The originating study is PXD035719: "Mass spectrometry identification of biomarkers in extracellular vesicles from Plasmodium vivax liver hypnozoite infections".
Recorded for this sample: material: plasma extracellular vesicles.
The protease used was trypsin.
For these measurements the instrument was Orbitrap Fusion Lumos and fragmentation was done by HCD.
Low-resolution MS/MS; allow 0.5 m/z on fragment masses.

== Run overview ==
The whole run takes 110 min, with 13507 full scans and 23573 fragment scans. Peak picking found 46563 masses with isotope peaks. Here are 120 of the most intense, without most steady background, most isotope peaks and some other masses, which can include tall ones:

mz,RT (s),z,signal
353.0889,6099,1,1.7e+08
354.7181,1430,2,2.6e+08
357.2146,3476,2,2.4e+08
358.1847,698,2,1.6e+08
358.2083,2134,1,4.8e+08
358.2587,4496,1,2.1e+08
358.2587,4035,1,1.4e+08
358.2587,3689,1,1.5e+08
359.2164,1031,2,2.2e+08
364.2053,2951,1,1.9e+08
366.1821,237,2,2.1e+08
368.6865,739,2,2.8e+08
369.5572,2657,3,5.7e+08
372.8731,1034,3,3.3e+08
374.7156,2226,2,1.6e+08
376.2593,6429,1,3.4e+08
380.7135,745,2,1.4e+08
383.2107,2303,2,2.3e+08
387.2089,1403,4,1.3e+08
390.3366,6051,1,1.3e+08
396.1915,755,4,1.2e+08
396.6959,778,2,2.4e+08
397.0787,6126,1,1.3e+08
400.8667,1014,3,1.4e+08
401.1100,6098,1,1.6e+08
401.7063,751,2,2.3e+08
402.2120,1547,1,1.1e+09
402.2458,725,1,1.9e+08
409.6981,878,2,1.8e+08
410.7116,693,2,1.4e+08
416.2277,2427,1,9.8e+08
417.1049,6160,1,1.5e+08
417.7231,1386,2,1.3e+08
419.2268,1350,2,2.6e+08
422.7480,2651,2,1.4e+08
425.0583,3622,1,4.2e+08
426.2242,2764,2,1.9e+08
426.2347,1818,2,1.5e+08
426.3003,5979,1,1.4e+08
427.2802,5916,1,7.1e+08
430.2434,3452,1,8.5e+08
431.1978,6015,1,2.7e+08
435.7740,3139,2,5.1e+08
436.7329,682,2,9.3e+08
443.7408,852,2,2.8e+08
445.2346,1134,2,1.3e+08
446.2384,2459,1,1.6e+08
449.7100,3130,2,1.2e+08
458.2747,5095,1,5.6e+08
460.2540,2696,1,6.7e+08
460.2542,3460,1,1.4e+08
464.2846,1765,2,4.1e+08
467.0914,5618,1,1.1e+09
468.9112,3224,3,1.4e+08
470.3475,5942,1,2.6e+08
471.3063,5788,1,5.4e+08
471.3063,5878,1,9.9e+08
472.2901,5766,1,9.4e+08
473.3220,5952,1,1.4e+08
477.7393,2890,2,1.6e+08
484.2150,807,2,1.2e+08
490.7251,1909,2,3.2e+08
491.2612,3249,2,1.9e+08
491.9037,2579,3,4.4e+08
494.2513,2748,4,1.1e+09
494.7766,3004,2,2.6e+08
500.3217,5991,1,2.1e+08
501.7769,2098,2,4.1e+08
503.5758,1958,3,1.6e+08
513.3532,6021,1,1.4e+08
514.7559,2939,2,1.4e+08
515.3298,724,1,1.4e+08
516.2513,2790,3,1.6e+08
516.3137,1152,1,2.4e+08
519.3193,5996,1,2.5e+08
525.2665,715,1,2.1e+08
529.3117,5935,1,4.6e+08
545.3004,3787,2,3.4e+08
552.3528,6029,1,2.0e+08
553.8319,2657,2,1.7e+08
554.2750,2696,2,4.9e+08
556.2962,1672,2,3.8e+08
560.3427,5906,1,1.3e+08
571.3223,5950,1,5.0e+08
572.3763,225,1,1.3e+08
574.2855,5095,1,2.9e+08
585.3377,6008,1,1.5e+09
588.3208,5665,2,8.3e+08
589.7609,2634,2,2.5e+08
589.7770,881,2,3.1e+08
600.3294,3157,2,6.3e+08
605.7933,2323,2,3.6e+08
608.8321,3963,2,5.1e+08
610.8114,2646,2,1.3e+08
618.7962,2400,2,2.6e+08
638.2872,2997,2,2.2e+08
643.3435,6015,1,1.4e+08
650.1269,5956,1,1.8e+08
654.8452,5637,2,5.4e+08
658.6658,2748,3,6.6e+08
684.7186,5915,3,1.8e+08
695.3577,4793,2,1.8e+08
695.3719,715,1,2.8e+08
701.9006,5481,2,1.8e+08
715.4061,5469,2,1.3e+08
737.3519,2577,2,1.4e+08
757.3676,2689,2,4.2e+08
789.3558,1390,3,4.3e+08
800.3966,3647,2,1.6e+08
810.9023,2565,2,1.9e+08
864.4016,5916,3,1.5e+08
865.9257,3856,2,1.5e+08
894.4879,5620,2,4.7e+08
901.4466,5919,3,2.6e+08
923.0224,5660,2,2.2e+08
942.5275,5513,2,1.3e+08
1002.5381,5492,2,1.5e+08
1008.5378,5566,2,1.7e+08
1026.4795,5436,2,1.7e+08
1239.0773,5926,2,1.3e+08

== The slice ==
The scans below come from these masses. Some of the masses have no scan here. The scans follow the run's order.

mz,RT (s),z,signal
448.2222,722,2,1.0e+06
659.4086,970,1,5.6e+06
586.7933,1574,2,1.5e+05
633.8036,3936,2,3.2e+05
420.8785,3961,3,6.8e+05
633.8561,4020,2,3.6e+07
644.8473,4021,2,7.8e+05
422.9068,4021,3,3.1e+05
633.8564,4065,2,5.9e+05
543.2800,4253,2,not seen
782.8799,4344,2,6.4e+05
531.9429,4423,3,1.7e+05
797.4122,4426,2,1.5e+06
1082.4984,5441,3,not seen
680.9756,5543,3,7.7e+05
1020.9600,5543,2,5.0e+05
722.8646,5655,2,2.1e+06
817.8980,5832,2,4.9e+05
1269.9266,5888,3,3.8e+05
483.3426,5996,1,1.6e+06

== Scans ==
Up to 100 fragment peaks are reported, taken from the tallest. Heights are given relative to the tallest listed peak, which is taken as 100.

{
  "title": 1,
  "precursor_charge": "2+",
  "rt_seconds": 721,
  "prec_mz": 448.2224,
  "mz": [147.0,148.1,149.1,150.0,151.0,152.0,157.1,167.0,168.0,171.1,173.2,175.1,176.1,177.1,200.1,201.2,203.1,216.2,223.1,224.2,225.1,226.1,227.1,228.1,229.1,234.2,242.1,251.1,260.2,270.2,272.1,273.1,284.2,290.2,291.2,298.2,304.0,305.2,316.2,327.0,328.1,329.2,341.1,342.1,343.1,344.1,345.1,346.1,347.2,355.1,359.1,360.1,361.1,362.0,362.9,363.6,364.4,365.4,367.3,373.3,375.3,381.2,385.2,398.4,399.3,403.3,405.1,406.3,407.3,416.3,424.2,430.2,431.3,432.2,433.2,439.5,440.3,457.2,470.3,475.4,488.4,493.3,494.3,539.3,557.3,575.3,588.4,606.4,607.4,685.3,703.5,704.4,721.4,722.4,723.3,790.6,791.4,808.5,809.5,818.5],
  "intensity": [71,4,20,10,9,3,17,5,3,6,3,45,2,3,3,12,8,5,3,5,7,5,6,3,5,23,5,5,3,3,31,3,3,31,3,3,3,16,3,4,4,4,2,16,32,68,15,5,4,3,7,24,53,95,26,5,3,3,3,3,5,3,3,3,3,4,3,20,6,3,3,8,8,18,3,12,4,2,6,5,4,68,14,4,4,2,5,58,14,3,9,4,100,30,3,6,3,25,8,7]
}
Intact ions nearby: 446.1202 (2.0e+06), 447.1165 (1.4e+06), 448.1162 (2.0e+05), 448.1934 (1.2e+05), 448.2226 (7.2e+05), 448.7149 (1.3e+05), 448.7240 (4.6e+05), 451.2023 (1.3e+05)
Proposed sequence: SSDLSTASK
Probability: 99%
Fragment assignments: 147.0 a(2) or y(1), 157.1 b(2)-H2O, 175.1 b(2), 216.2 y(2)-H2O, 234.2 y(2), 272.1 b(3)-H2O, 290.2 b(3), 305.2 y(3), 385.2 b(4)-H2O, 403.3 b(4), 406.3 y(4), 407.3 y(4) isotope, 439.5 p-H2O++, 493.3 y(5), 494.3 y(5) isotope, 588.4 y(6)-H2O, 606.4 y(6), 607.4 y(6) isotope, 703.5 y(7)-H2O, 721.4 y(7), 722.4 y(7) isotope, 808.5 y(8), 809.5 y(8) isotope

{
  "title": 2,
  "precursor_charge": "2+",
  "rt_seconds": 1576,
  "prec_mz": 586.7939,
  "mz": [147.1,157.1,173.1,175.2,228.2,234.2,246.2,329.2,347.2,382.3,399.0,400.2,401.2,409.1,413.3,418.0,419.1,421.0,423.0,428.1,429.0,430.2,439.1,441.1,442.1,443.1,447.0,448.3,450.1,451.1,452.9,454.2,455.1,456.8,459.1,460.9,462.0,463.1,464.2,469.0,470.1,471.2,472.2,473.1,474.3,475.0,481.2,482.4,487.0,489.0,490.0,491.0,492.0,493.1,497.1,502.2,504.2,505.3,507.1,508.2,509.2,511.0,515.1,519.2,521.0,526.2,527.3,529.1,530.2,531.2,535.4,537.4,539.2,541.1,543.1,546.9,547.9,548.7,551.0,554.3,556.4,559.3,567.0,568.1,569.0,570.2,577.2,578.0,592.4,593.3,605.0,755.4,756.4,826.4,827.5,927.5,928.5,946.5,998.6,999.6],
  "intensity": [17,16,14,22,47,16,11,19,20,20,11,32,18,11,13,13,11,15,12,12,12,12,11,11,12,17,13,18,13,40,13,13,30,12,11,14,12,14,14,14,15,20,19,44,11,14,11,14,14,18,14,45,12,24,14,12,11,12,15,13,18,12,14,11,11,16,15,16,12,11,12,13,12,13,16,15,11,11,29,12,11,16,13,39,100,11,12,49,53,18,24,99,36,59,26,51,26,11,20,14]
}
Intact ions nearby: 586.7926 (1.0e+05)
Proposed sequence: SSATAYGSTISK
Probability: 99%
Fragment assignments: 147.1 y(1) or a(2), 157.1 b(2)-H2O, 175.2 b(2), 228.2 b(3)-H2O, 234.2 y(2), 246.2 b(3), 329.2 b(4)-H2O, 347.2 b(4) or y(3), 400.2 b(5)-H2O, 448.3 y(4), 535.4 y(5), 578.0 p-H2O++, 592.4 y(6), 593.3 y(6) isotope, 755.4 y(7), 756.4 y(7) isotope, 826.4 y(8), 827.5 y(8) isotope, 927.5 y(9), 928.5 y(9) isotope, 998.6 y(10), 999.6 y(10) isotope

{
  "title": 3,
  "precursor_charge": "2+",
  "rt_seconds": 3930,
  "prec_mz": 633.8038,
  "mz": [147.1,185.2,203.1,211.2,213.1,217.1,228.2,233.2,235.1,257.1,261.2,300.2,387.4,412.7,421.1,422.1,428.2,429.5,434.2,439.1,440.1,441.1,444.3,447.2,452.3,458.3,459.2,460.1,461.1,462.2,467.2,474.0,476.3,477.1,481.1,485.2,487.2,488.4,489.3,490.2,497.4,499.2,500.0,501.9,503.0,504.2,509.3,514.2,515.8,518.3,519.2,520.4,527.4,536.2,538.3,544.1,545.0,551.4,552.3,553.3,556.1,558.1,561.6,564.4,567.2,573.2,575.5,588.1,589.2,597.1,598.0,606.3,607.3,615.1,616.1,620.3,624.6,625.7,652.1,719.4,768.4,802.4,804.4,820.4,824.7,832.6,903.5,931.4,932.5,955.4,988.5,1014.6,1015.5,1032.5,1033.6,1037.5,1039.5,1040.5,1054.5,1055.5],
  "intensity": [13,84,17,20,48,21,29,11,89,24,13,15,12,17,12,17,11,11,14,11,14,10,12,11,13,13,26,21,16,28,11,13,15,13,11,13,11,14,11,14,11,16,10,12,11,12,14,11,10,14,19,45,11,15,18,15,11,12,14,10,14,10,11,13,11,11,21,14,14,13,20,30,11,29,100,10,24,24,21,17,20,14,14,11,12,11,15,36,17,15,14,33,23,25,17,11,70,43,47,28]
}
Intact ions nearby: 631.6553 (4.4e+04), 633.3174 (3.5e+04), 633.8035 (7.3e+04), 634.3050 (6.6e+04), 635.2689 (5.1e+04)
Proposed sequence: VLVDHFGYTTD
Probability: 99%
Fragment assignments: 185.2 a(2), 213.1 b(2), 217.1 y(2)-H2O, 235.1 y(2), 499.2 y(4), 564.4 b(5), 768.4 b(7), 931.4 b(8), 932.5 b(8) isotope, 955.4 y(8), 1014.6 b(9)-H2O, 1015.5 b(9)-H2O isotope, 1032.5 b(9), 1033.6 b(9) isotope, 1054.5 y(9), 1055.5 y(9) isotope

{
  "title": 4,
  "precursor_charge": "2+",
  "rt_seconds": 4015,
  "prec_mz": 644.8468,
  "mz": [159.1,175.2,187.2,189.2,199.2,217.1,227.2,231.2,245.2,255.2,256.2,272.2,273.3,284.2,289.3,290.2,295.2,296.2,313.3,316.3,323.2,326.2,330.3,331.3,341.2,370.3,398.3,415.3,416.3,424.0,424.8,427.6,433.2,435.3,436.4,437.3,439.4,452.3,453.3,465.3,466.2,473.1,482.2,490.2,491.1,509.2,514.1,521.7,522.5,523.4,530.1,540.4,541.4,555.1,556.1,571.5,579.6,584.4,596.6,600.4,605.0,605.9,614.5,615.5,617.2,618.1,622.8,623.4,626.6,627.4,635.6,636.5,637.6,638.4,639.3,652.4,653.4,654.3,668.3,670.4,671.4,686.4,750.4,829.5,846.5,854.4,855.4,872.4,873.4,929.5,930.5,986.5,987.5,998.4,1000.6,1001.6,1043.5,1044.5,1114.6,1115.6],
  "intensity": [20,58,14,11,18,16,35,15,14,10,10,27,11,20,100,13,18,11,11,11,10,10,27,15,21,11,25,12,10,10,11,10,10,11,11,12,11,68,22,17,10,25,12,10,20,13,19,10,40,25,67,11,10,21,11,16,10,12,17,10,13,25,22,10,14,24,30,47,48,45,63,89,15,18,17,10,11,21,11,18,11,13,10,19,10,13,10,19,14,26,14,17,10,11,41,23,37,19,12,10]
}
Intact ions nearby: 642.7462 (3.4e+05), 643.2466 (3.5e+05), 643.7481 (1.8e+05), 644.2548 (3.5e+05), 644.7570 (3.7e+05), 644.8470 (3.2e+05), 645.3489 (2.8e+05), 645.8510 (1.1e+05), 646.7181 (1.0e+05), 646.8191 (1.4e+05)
Proposed sequence: TEVIPPLVENR + a sodium ion in place of a proton (+21.982 Da) (site open)
Probability: 90%
Fragment assignments: 175.2 y(1), 231.2 b(2), 289.3 y(2), 330.3 b(3), 424.0 y(7)++, 522.5 b(5)-H2O, 530.1 y(9)++, 540.4 b(5), 635.6 p-H2O++, 652.4 y(5), 750.4 b(7), 846.5 y(7), 1000.6 b(9), 1001.6 b(9) isotope, 1114.6 b(10)

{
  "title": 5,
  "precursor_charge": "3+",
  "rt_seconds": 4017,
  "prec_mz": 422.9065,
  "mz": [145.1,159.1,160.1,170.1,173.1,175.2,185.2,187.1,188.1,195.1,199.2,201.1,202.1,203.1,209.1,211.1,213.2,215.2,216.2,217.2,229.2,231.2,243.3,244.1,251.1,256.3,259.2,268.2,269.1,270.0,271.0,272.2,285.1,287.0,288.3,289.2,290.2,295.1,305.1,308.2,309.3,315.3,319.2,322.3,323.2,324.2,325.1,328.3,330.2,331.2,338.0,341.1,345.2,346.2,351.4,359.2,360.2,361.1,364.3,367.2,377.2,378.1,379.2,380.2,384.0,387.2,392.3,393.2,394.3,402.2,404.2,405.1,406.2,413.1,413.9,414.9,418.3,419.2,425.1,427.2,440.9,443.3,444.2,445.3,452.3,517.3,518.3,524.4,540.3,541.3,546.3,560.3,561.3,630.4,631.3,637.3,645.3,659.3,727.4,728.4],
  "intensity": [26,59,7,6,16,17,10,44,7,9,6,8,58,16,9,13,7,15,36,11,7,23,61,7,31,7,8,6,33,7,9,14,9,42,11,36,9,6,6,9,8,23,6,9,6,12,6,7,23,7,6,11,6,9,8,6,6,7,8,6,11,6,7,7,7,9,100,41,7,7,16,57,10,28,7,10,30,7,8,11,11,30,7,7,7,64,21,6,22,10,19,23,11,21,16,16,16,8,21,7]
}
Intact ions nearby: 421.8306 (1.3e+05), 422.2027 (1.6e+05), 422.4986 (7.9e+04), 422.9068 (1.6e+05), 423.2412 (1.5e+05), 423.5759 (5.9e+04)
Against scan 4, this peptide measures about 21.98 Da lighter. Recurring here: scan 4's b(2), b(3), b(5), y(1) and y(2). Shifted by that mass, divided by the ion's charge: scan 4's y(5) to 630.4, y(7)++ to 413.1.
Proposed sequence: TEVIPPLVENR
Probability: 99%
Fragment assignments: 175.2 y(1), 231.2 b(2), 271.0 b(5)++, 272.2 y(2)-NH3, 289.2 y(2), 319.2 b(6)++, 330.2 b(3), 364.3 y(6)++, 413.1 y(7)++, 418.3 y(3), 419.2 y(3) isotope, 443.3 b(4), 444.2 b(4) isotope, 517.3 y(4), 518.3 y(4) isotope, 540.3 b(5), 541.3 b(5) isotope, 630.4 y(5), 637.3 b(6), 727.4 y(6), 728.4 y(6) isotope

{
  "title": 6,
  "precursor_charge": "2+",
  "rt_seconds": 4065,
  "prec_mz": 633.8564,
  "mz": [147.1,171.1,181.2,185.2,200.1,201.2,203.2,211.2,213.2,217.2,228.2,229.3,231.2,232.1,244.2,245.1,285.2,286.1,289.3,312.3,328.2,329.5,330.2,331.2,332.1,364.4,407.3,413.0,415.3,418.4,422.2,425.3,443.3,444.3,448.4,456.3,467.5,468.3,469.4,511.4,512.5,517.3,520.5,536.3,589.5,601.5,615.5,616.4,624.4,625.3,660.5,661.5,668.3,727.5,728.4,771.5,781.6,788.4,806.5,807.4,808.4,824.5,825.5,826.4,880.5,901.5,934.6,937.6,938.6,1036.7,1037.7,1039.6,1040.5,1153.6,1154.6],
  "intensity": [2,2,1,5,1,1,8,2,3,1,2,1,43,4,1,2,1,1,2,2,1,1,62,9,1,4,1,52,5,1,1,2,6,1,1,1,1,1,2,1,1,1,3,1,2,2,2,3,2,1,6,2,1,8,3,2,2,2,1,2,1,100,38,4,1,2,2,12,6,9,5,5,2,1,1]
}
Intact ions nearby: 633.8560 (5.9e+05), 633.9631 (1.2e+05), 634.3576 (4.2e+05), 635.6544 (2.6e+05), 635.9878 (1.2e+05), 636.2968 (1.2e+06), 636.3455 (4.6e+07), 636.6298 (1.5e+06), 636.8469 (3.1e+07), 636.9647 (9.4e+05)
Same neutral mass as scan 5, at another charge. Recurring here: that scan's b(2), b(3), b(4), y(2), y(6), y(6)++ and y(7)++.
Proposed sequence: TEVIPPLVENR
Probability: 99%
Fragment assignments: 203.2 a(2), 213.2 b(2)-H2O, 231.2 b(2), 289.3 y(2), 330.2 b(3), 364.4 y(6)++, 413.0 y(7)++, 415.3 a(4), 443.3 b(4), 444.3 b(4) isotope, 727.5 y(6), 728.4 y(6) isotope, 824.5 y(7), 825.5 y(7) isotope, 937.6 y(8), 938.6 y(8) isotope, 1036.7 y(9), 1037.7 y(9) isotope

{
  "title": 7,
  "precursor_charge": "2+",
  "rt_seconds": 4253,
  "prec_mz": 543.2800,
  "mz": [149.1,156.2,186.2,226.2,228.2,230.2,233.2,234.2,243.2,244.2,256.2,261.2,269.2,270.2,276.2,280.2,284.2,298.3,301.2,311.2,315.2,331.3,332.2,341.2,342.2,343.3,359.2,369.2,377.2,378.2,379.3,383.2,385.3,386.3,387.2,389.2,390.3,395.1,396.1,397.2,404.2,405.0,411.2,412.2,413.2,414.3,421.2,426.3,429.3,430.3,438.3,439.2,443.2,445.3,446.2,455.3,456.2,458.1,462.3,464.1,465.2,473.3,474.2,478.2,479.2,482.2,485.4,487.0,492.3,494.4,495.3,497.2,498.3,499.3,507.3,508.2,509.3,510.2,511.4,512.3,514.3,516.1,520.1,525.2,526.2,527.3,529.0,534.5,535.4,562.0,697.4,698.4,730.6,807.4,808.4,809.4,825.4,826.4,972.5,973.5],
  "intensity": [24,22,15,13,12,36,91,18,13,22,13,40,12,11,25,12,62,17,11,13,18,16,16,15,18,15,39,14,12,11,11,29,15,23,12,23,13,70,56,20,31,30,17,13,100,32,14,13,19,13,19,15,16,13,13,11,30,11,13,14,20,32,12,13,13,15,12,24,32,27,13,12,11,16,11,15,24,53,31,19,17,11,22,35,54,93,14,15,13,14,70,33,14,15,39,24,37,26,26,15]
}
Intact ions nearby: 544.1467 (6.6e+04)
Proposed sequence: IFQWQNIH
Probability: 99%
Fragment assignments: 156.2 y(1), 233.2 a(2), 243.2 b(2)-H2O, 256.2 y(4)++, 261.2 b(2), 269.2 y(2), 383.2 y(3), 389.2 b(3), 413.2 y(6)++, 534.5 p-H2O++, 697.4 y(5), 698.4 y(5) isotope, 825.4 y(6), 972.5 y(7), 973.5 y(7) isotope

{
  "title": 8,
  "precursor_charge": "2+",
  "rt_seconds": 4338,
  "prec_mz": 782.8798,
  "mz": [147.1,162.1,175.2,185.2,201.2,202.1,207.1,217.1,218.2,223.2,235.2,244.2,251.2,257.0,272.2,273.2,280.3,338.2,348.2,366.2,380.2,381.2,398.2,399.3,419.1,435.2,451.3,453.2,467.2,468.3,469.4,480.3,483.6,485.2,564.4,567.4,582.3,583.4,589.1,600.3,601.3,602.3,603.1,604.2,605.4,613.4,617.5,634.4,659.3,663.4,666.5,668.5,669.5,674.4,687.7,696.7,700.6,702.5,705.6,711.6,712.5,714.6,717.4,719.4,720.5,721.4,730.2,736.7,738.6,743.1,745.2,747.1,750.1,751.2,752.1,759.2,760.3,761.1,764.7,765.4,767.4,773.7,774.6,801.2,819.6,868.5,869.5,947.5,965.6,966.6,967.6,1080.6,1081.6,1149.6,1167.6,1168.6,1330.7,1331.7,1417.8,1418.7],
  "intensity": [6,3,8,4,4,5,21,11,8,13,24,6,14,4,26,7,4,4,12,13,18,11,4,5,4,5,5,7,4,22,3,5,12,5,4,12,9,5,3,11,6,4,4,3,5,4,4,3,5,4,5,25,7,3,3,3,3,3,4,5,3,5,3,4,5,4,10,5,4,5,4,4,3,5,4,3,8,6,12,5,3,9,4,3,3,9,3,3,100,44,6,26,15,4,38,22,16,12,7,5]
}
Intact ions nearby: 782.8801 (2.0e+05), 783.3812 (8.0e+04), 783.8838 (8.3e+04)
Proposed sequence: FSYSDPSITVSYAK
Probability: 99%
Fragment assignments: 147.1 y(1), 201.2 y(2)-NH3, 207.1 a(2), 217.1 b(2)-H2O, 235.2 b(2), 380.2 b(3)-H2O, 381.2 y(3), 398.2 b(3), 451.3 y(4)-NH3, 467.2 b(4)-H2O, 468.3 y(4), 469.4 y(4) isotope, 483.6 y(9)++, 485.2 b(4), 567.4 y(5), 582.3 b(5)-H2O, 600.3 b(5), 601.3 b(5) isotope, 668.5 y(6), 773.7 p-H2O++, 868.5 y(8), 947.5 y(9)-H2O, 965.6 y(9), 966.6 y(9) isotope, 1080.6 y(10), 1081.6 y(10) isotope, 1149.6 y(11)-H2O, 1167.6 y(11), 1168.6 y(11) isotope, 1330.7 y(12), 1331.7 y(12) isotope, 1417.8 y(13), 1418.7 b(13)

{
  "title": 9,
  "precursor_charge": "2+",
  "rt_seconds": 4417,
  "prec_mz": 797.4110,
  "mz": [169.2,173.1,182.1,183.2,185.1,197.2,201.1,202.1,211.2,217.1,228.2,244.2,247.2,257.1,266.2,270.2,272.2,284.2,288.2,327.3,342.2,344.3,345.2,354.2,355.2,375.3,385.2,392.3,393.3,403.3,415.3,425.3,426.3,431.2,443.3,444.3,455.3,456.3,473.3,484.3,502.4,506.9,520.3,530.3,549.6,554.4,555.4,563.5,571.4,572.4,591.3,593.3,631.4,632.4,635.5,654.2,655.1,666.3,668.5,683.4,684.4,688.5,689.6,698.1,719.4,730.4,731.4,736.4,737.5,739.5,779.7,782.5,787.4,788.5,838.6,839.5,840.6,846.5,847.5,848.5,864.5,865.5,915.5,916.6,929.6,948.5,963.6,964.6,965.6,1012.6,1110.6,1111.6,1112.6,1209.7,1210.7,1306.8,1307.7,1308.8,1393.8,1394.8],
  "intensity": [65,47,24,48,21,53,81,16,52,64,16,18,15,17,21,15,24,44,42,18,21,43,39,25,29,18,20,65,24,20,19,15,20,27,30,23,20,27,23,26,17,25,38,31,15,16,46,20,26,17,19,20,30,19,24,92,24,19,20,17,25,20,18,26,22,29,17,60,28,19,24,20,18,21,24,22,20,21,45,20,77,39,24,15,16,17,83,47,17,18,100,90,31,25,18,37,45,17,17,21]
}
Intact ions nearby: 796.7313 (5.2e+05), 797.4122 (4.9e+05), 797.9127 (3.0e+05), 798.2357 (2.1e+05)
Proposed sequence: AESPVFVQTDKPIY
Probability: 99%
Fragment assignments: 173.1 a(2), 182.1 y(1), 183.2 b(2)-H2O, 201.1 b(2), 270.2 b(3)-H2O, 288.2 b(3), 385.2 b(4), 392.3 y(3), 393.3 y(3) isotope, 456.3 a(5), 484.3 b(5), 502.4 y(4)-H2O, 520.3 y(4), 631.4 b(6), 635.5 y(5), 654.2 y(11)++, 719.4 y(6)-NH3, 730.4 b(7), 731.4 b(7) isotope, 736.4 y(6), 737.5 y(6) isotope, 788.5 p-H2O++, 864.5 y(7), 865.5 y(7) isotope, 963.6 y(8), 964.6 y(8) isotope, 1110.6 y(9), 1209.7 y(10), 1210.7 y(10) isotope, 1306.8 y(11), 1393.8 y(12), 1394.8 b(13)-H2O

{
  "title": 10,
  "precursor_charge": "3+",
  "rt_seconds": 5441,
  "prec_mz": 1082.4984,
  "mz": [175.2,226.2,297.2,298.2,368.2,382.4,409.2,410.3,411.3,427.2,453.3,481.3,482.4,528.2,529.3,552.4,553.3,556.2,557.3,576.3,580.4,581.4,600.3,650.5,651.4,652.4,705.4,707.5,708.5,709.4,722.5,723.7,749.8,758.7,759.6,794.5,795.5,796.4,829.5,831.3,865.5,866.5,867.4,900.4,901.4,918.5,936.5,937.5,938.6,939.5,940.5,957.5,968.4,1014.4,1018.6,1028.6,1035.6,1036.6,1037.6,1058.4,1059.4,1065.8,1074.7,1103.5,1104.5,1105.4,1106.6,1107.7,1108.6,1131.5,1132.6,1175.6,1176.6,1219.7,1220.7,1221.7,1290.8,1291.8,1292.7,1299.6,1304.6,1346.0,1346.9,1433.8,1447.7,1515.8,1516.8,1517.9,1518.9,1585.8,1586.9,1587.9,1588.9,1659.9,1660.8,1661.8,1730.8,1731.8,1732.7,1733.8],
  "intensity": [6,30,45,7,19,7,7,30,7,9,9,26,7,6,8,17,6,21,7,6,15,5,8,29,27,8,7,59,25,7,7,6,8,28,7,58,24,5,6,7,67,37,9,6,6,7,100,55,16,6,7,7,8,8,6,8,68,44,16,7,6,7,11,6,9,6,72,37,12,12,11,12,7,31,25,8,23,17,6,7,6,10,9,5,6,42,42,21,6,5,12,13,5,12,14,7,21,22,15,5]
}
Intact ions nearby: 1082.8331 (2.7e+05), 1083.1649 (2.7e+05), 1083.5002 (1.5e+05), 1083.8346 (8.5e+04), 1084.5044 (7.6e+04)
Proposed sequence: FC[+47.9847]QEFQHYPAM[+15.9949]GGVAPQALAVAASGPGSSFR
Probability: 35%
Fragment assignments: 175.2 y(1), 427.2 b(3), 528.2 a(4), 556.2 b(4), 557.3 b(4) isotope, 650.5 y(6) or b(10)++, 707.5 y(7), 708.5 y(7) isotope, 758.7 y(16)++, 794.5 y(8), 795.5 y(8) isotope, 831.3 b(6), 865.5 y(9), 866.5 y(9) isotope, 918.5 y(10)-H2O, 936.5 y(10), 937.5 y(10) isotope, 968.4 b(7), 1018.6 y(11)-NH3, 1035.6 y(11), 1036.6 y(11) isotope, 1103.5 a(8), 1106.6 y(12), 1107.7 y(12) isotope, 1131.5 b(8), 1132.6 b(8) isotope, 1219.7 y(13), 1220.7 y(13) isotope, 1290.8 y(14), 1291.8 y(14) isotope, 1299.6 b(10), 1346.0 y(27)++, 1515.8 y(16), 1516.8 y(16) isotope, 1586.9 y(17), 1587.9 y(17) isotope, 1730.8 b(15), 1731.8 b(15) isotope

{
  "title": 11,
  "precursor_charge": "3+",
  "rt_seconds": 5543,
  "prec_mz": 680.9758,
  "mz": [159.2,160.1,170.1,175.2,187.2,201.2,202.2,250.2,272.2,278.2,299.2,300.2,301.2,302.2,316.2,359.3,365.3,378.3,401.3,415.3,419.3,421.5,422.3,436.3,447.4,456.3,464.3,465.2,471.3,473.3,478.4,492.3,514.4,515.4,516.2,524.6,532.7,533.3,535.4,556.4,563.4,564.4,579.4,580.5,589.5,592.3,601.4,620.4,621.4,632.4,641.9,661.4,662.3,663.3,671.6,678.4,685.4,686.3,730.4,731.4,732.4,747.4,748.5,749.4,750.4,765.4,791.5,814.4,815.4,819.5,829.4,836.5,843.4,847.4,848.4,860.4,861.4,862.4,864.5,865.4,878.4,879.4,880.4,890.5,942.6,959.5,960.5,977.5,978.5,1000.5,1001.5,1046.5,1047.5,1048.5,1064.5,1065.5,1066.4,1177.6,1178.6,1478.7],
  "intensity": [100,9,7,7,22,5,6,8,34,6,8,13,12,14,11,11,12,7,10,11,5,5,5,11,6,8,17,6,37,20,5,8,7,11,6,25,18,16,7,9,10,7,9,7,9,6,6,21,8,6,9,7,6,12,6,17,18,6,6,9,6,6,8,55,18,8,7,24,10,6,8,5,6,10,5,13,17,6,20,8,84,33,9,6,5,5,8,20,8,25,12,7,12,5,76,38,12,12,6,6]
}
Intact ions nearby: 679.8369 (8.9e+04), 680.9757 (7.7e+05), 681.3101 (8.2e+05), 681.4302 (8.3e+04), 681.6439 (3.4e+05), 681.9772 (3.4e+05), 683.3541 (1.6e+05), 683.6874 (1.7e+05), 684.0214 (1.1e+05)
Proposed sequence: VSNYVDWLWEEM[+15.9949]NSPR
Probability: 99%
Fragment assignments: 159.2 imm(W), 175.2 y(1), 187.2 b(2), 272.2 y(2), 359.3 y(3), 436.3 a(4), 447.4 b(4)-NH3, 456.3 y(4)-NH3, 464.3 b(4), 465.2 b(4) isotope, 473.3 y(4), 532.7 y(8)++, 563.4 b(5), 589.5 y(9)++, 620.4 y(5), 621.4 y(5) isotope, 661.4 b(6)-NH3, 678.4 b(6), 749.4 y(6), 750.4 y(6) isotope, 847.4 b(7)-NH3, 848.4 b(7)-NH3 isotope, 860.4 y(7)-H2O, 861.4 y(7)-NH3, 862.4 y(7)-NH3 isotope, 864.5 b(7), 865.4 b(7) isotope, 878.4 y(7), 879.4 y(7) isotope, 960.5 b(8)-NH3, 977.5 b(8), 978.5 b(8) isotope, 1046.5 y(8)-H2O, 1047.5 y(8)-NH3, 1048.5 y(8)-NH3 isotope, 1064.5 y(8), 1065.5 y(8) isotope, 1177.6 y(9), 1178.6 y(9) isotope, 1478.7 y(11)

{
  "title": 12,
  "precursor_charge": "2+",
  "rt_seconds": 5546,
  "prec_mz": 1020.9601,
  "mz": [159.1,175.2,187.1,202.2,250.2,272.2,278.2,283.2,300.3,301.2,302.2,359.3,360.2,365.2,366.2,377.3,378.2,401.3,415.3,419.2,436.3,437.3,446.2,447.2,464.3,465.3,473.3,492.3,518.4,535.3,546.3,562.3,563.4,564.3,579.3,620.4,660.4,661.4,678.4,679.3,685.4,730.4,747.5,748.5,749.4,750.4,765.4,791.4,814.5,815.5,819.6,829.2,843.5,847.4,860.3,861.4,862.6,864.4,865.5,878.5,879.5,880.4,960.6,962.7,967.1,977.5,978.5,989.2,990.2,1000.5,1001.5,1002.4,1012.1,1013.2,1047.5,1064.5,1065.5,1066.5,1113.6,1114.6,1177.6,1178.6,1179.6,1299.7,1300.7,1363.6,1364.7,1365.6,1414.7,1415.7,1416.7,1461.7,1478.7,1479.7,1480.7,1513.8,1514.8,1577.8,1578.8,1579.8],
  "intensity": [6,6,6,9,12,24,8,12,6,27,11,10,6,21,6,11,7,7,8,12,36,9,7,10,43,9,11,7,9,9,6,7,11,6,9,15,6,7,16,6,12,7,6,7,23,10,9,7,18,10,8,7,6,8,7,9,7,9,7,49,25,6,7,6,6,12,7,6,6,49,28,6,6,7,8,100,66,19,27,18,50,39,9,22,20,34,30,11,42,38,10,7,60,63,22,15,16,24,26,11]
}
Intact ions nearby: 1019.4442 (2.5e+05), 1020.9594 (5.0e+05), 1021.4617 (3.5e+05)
Same neutral mass as scan 11, at another charge and at about the same time. The peaks in common include that scan's y(3), y(4), y(5), y(6), y(7), y(8), y(9) and y(11).
Proposed sequence: VSNYVDWLWEEM[+15.9949]NSPR
Probability: 99%
Fragment assignments: 175.2 y(1), 187.1 b(2), 272.2 y(2), 283.2 b(3)-H2O, 301.2 b(3), 359.3 y(3), 436.3 a(4), 446.2 b(4)-H2O, 447.2 b(4)-NH3, 464.3 b(4), 465.3 b(4) isotope, 473.3 y(4), 535.3 a(5), 546.3 b(5)-NH3, 563.4 b(5), 620.4 y(5), 660.4 b(6)-H2O, 661.4 b(6)-NH3, 678.4 b(6), 679.3 b(6) isotope, 749.4 y(6), 750.4 y(6) isotope, 847.4 b(7)-NH3, 861.4 y(7)-NH3, 864.4 b(7), 878.5 y(7), 879.5 y(7) isotope, 960.6 b(8)-NH3, 977.5 b(8), 978.5 b(8) isotope, 1012.1 p-H2O++, 1047.5 y(8)-NH3, 1064.5 y(8), 1065.5 y(8) isotope, 1177.6 y(9), 1178.6 y(9) isotope, 1363.6 y(10), 1364.7 y(10) isotope, 1461.7 y(11)-NH3, 1478.7 y(11), 1479.7 y(11) isotope, 1577.8 y(12), 1578.8 y(12) isotope

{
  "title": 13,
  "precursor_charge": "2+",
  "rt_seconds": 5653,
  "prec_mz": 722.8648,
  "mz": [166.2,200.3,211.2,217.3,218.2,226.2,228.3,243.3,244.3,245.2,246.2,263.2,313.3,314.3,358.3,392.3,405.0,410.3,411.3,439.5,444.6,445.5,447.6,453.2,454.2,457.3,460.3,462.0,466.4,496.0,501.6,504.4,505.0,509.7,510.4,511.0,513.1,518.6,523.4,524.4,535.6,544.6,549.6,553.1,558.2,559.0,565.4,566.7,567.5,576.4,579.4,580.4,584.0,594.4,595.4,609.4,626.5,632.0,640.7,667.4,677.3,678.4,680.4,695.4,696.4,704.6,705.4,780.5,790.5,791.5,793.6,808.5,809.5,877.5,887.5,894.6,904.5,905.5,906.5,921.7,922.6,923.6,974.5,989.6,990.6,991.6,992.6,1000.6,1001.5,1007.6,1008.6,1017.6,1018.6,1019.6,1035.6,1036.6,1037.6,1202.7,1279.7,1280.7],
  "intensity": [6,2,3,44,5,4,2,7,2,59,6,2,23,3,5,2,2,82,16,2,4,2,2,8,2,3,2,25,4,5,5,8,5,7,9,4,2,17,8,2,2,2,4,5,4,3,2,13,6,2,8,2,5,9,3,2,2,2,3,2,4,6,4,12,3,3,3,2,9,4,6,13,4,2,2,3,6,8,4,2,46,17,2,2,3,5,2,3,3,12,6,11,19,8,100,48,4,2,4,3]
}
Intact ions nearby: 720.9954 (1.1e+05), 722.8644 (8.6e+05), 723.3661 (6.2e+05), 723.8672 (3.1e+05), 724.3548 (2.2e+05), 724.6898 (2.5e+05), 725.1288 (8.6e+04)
Proposed sequence: NQDVHTINLPFF
Probability: 99%
Fragment assignments: 166.2 y(1), 226.2 b(2)-NH3, 243.3 b(2), 313.3 y(2), 358.3 b(3), 392.3 y(3)-H2O, 410.3 y(3), 411.3 y(3) isotope, 457.3 b(4), 462.0 b(8)++, 518.6 b(9)++, 523.4 y(4), 524.4 y(4) isotope, 576.4 b(5)-H2O, 594.4 b(5), 595.4 b(5) isotope, 677.3 b(6)-H2O, 678.4 b(6)-NH3, 695.4 b(6), 696.4 b(6) isotope, 780.5 a(7), 790.5 b(7)-H2O, 808.5 b(7), 809.5 b(7) isotope, 894.6 a(8), 904.5 b(8)-H2O, 905.5 b(8)-NH3, 906.5 b(8)-NH3 isotope, 922.6 b(8), 923.6 b(8) isotope, 1007.6 a(9), 1017.6 b(9)-H2O, 1018.6 b(9)-NH3, 1019.6 b(9)-NH3 isotope, 1035.6 b(9), 1036.6 b(9) isotope, 1202.7 y(10), 1279.7 b(11), 1280.7 b(11) isotope

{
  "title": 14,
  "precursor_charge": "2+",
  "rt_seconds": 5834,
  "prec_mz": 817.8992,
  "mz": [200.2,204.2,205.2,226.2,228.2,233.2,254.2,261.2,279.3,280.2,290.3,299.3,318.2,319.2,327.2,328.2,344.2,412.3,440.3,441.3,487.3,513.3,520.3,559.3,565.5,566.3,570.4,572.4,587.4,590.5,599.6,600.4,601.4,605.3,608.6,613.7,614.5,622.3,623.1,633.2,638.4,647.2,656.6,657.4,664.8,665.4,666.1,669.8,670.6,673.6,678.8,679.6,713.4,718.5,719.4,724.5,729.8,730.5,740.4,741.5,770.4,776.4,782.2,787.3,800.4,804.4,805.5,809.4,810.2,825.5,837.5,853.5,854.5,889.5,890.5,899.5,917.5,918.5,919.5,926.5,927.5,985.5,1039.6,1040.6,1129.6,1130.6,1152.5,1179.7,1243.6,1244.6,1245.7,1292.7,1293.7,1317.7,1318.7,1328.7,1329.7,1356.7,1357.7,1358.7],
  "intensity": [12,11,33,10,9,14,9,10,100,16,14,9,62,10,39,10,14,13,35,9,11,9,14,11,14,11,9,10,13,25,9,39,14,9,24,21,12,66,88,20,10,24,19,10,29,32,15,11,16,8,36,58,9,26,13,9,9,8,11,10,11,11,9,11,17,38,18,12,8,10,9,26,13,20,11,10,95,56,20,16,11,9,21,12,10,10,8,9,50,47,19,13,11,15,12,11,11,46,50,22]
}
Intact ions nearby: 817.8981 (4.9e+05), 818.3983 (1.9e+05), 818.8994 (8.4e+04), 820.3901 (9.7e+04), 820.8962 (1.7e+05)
Proposed sequence: M[+15.9949]GLSDFHIPDNLFL
Probability: 99%
Fragment assignments: 205.2 b(2), 261.2 y(2)-H2O, 279.3 y(2), 290.3 a(3), 318.2 b(3), 520.3 b(5), 622.3 b(11)++, 718.5 y(6), 719.4 y(6) isotope, 804.4 b(7), 805.5 b(7) isotope, 899.5 b(8)-H2O, 917.5 b(8), 918.5 b(8) isotope, 1129.6 b(10), 1243.6 b(11), 1244.6 b(11) isotope, 1317.7 y(11), 1318.7 y(11) isotope, 1356.7 b(12)

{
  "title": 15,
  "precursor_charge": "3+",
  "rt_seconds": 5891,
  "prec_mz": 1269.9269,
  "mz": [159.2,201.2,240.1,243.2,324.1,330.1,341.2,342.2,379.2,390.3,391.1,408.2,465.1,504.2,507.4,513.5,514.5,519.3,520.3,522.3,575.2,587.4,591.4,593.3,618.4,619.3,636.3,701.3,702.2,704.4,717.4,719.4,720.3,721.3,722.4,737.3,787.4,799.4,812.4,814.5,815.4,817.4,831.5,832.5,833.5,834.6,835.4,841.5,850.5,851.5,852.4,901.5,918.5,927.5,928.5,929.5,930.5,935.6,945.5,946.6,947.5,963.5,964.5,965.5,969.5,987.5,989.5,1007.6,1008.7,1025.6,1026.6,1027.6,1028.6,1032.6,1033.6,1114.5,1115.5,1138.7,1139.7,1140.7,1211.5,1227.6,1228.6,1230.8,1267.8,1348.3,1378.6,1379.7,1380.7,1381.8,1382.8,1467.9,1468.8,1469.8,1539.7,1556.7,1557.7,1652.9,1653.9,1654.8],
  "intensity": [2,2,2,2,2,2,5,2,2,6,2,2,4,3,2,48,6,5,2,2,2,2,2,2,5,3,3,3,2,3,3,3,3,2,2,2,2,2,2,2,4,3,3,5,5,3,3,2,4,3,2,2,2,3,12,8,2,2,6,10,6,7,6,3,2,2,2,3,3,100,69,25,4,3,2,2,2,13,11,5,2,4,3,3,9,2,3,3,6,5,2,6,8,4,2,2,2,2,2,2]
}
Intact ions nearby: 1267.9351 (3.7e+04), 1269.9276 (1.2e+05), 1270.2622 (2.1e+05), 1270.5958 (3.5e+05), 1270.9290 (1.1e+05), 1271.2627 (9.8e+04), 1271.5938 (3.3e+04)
Proposed sequence: EQTYNTLLC[+45.9877]PQDTELQDNWSLELPPNVVEGSAR picked at isotope +2
Probability: 45%
Runners-up: EQTYNTLLC[+45.9877]PQDTELQDN[+0.9840]WSLELPPNVVEGSAR picked at isotope +1 - 30%; EQTYNTLLC[+45.9877]PQDTELQ[+0.9840]DNWSLELPPNVVEGSAR picked at isotope +1 - 10%; EQTYNTLLC[+45.9877]PQ[+0.9840]DTELQDNWSLELPPNVVEGSAR picked at isotope +1 - 5%
Fragment assignments for the first candidate: 159.2 imm(W), 240.1 b(2)-H2O, 341.2 b(3)-H2O, 390.3 y(4), 391.1 y(4) isotope, 504.2 b(4)-H2O, 513.5 y(10)++, 519.3 y(5), 520.3 y(5) isotope, 522.3 b(4), 618.4 y(6), 636.3 b(5), 717.4 y(7), 719.4 b(6)-H2O, 737.3 b(6), 814.5 y(8)-NH3, 831.5 y(8), 832.5 b(7)-H2O, 833.5 b(7)-NH3, 834.6 b(7)-NH3 isotope, 850.5 b(7), 851.5 b(7) isotope, 928.5 y(9), 929.5 y(9) isotope, 946.6 b(8)-NH3, 947.5 b(8)-NH3 isotope, 963.5 b(8), 1007.6 y(10)-H2O, 1025.6 y(10), 1026.6 y(10) isotope, 1138.7 y(11), 1139.7 y(11) isotope, 1267.8 y(12), 1380.7 y(13), 1381.8 y(13) isotope, 1467.9 y(14), 1653.9 y(15), 1654.8 y(15) isotope

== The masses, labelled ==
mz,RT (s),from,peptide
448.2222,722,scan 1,SSDLSTASK
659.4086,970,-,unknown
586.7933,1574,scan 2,SSATAYGSTISK
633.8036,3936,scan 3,VLVDHFGYTTD
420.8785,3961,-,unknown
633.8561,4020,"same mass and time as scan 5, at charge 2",TEVIPPLVENR
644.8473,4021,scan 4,TEVIPPLVENR with a sodium ion in place of a proton (+21.982 Da) (unlocalised)
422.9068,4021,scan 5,TEVIPPLVENR
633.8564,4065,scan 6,TEVIPPLVENR
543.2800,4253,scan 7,IFQWQNIH
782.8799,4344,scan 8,FSYSDPSITVSYAK
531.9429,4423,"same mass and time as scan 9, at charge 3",AESPVFVQTDKPIY
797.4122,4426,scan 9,AESPVFVQTDKPIY
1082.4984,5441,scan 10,FC[+47.9847]QEFQHYPAM[+15.9949]GGVAPQALAVAASGPGSSFR (only a guess)
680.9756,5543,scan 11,VSNYVDWLWEEM[+15.9949]NSPR
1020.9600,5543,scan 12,VSNYVDWLWEEM[+15.9949]NSPR
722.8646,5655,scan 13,NQDVHTINLPFF
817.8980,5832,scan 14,M[+15.9949]GLSDFHIPDNLFL
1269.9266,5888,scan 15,EQTYNTLLC[+45.9877]PQDTELQDNWSLELPPNVVEGSAR picked at isotope +2 (uncertain)
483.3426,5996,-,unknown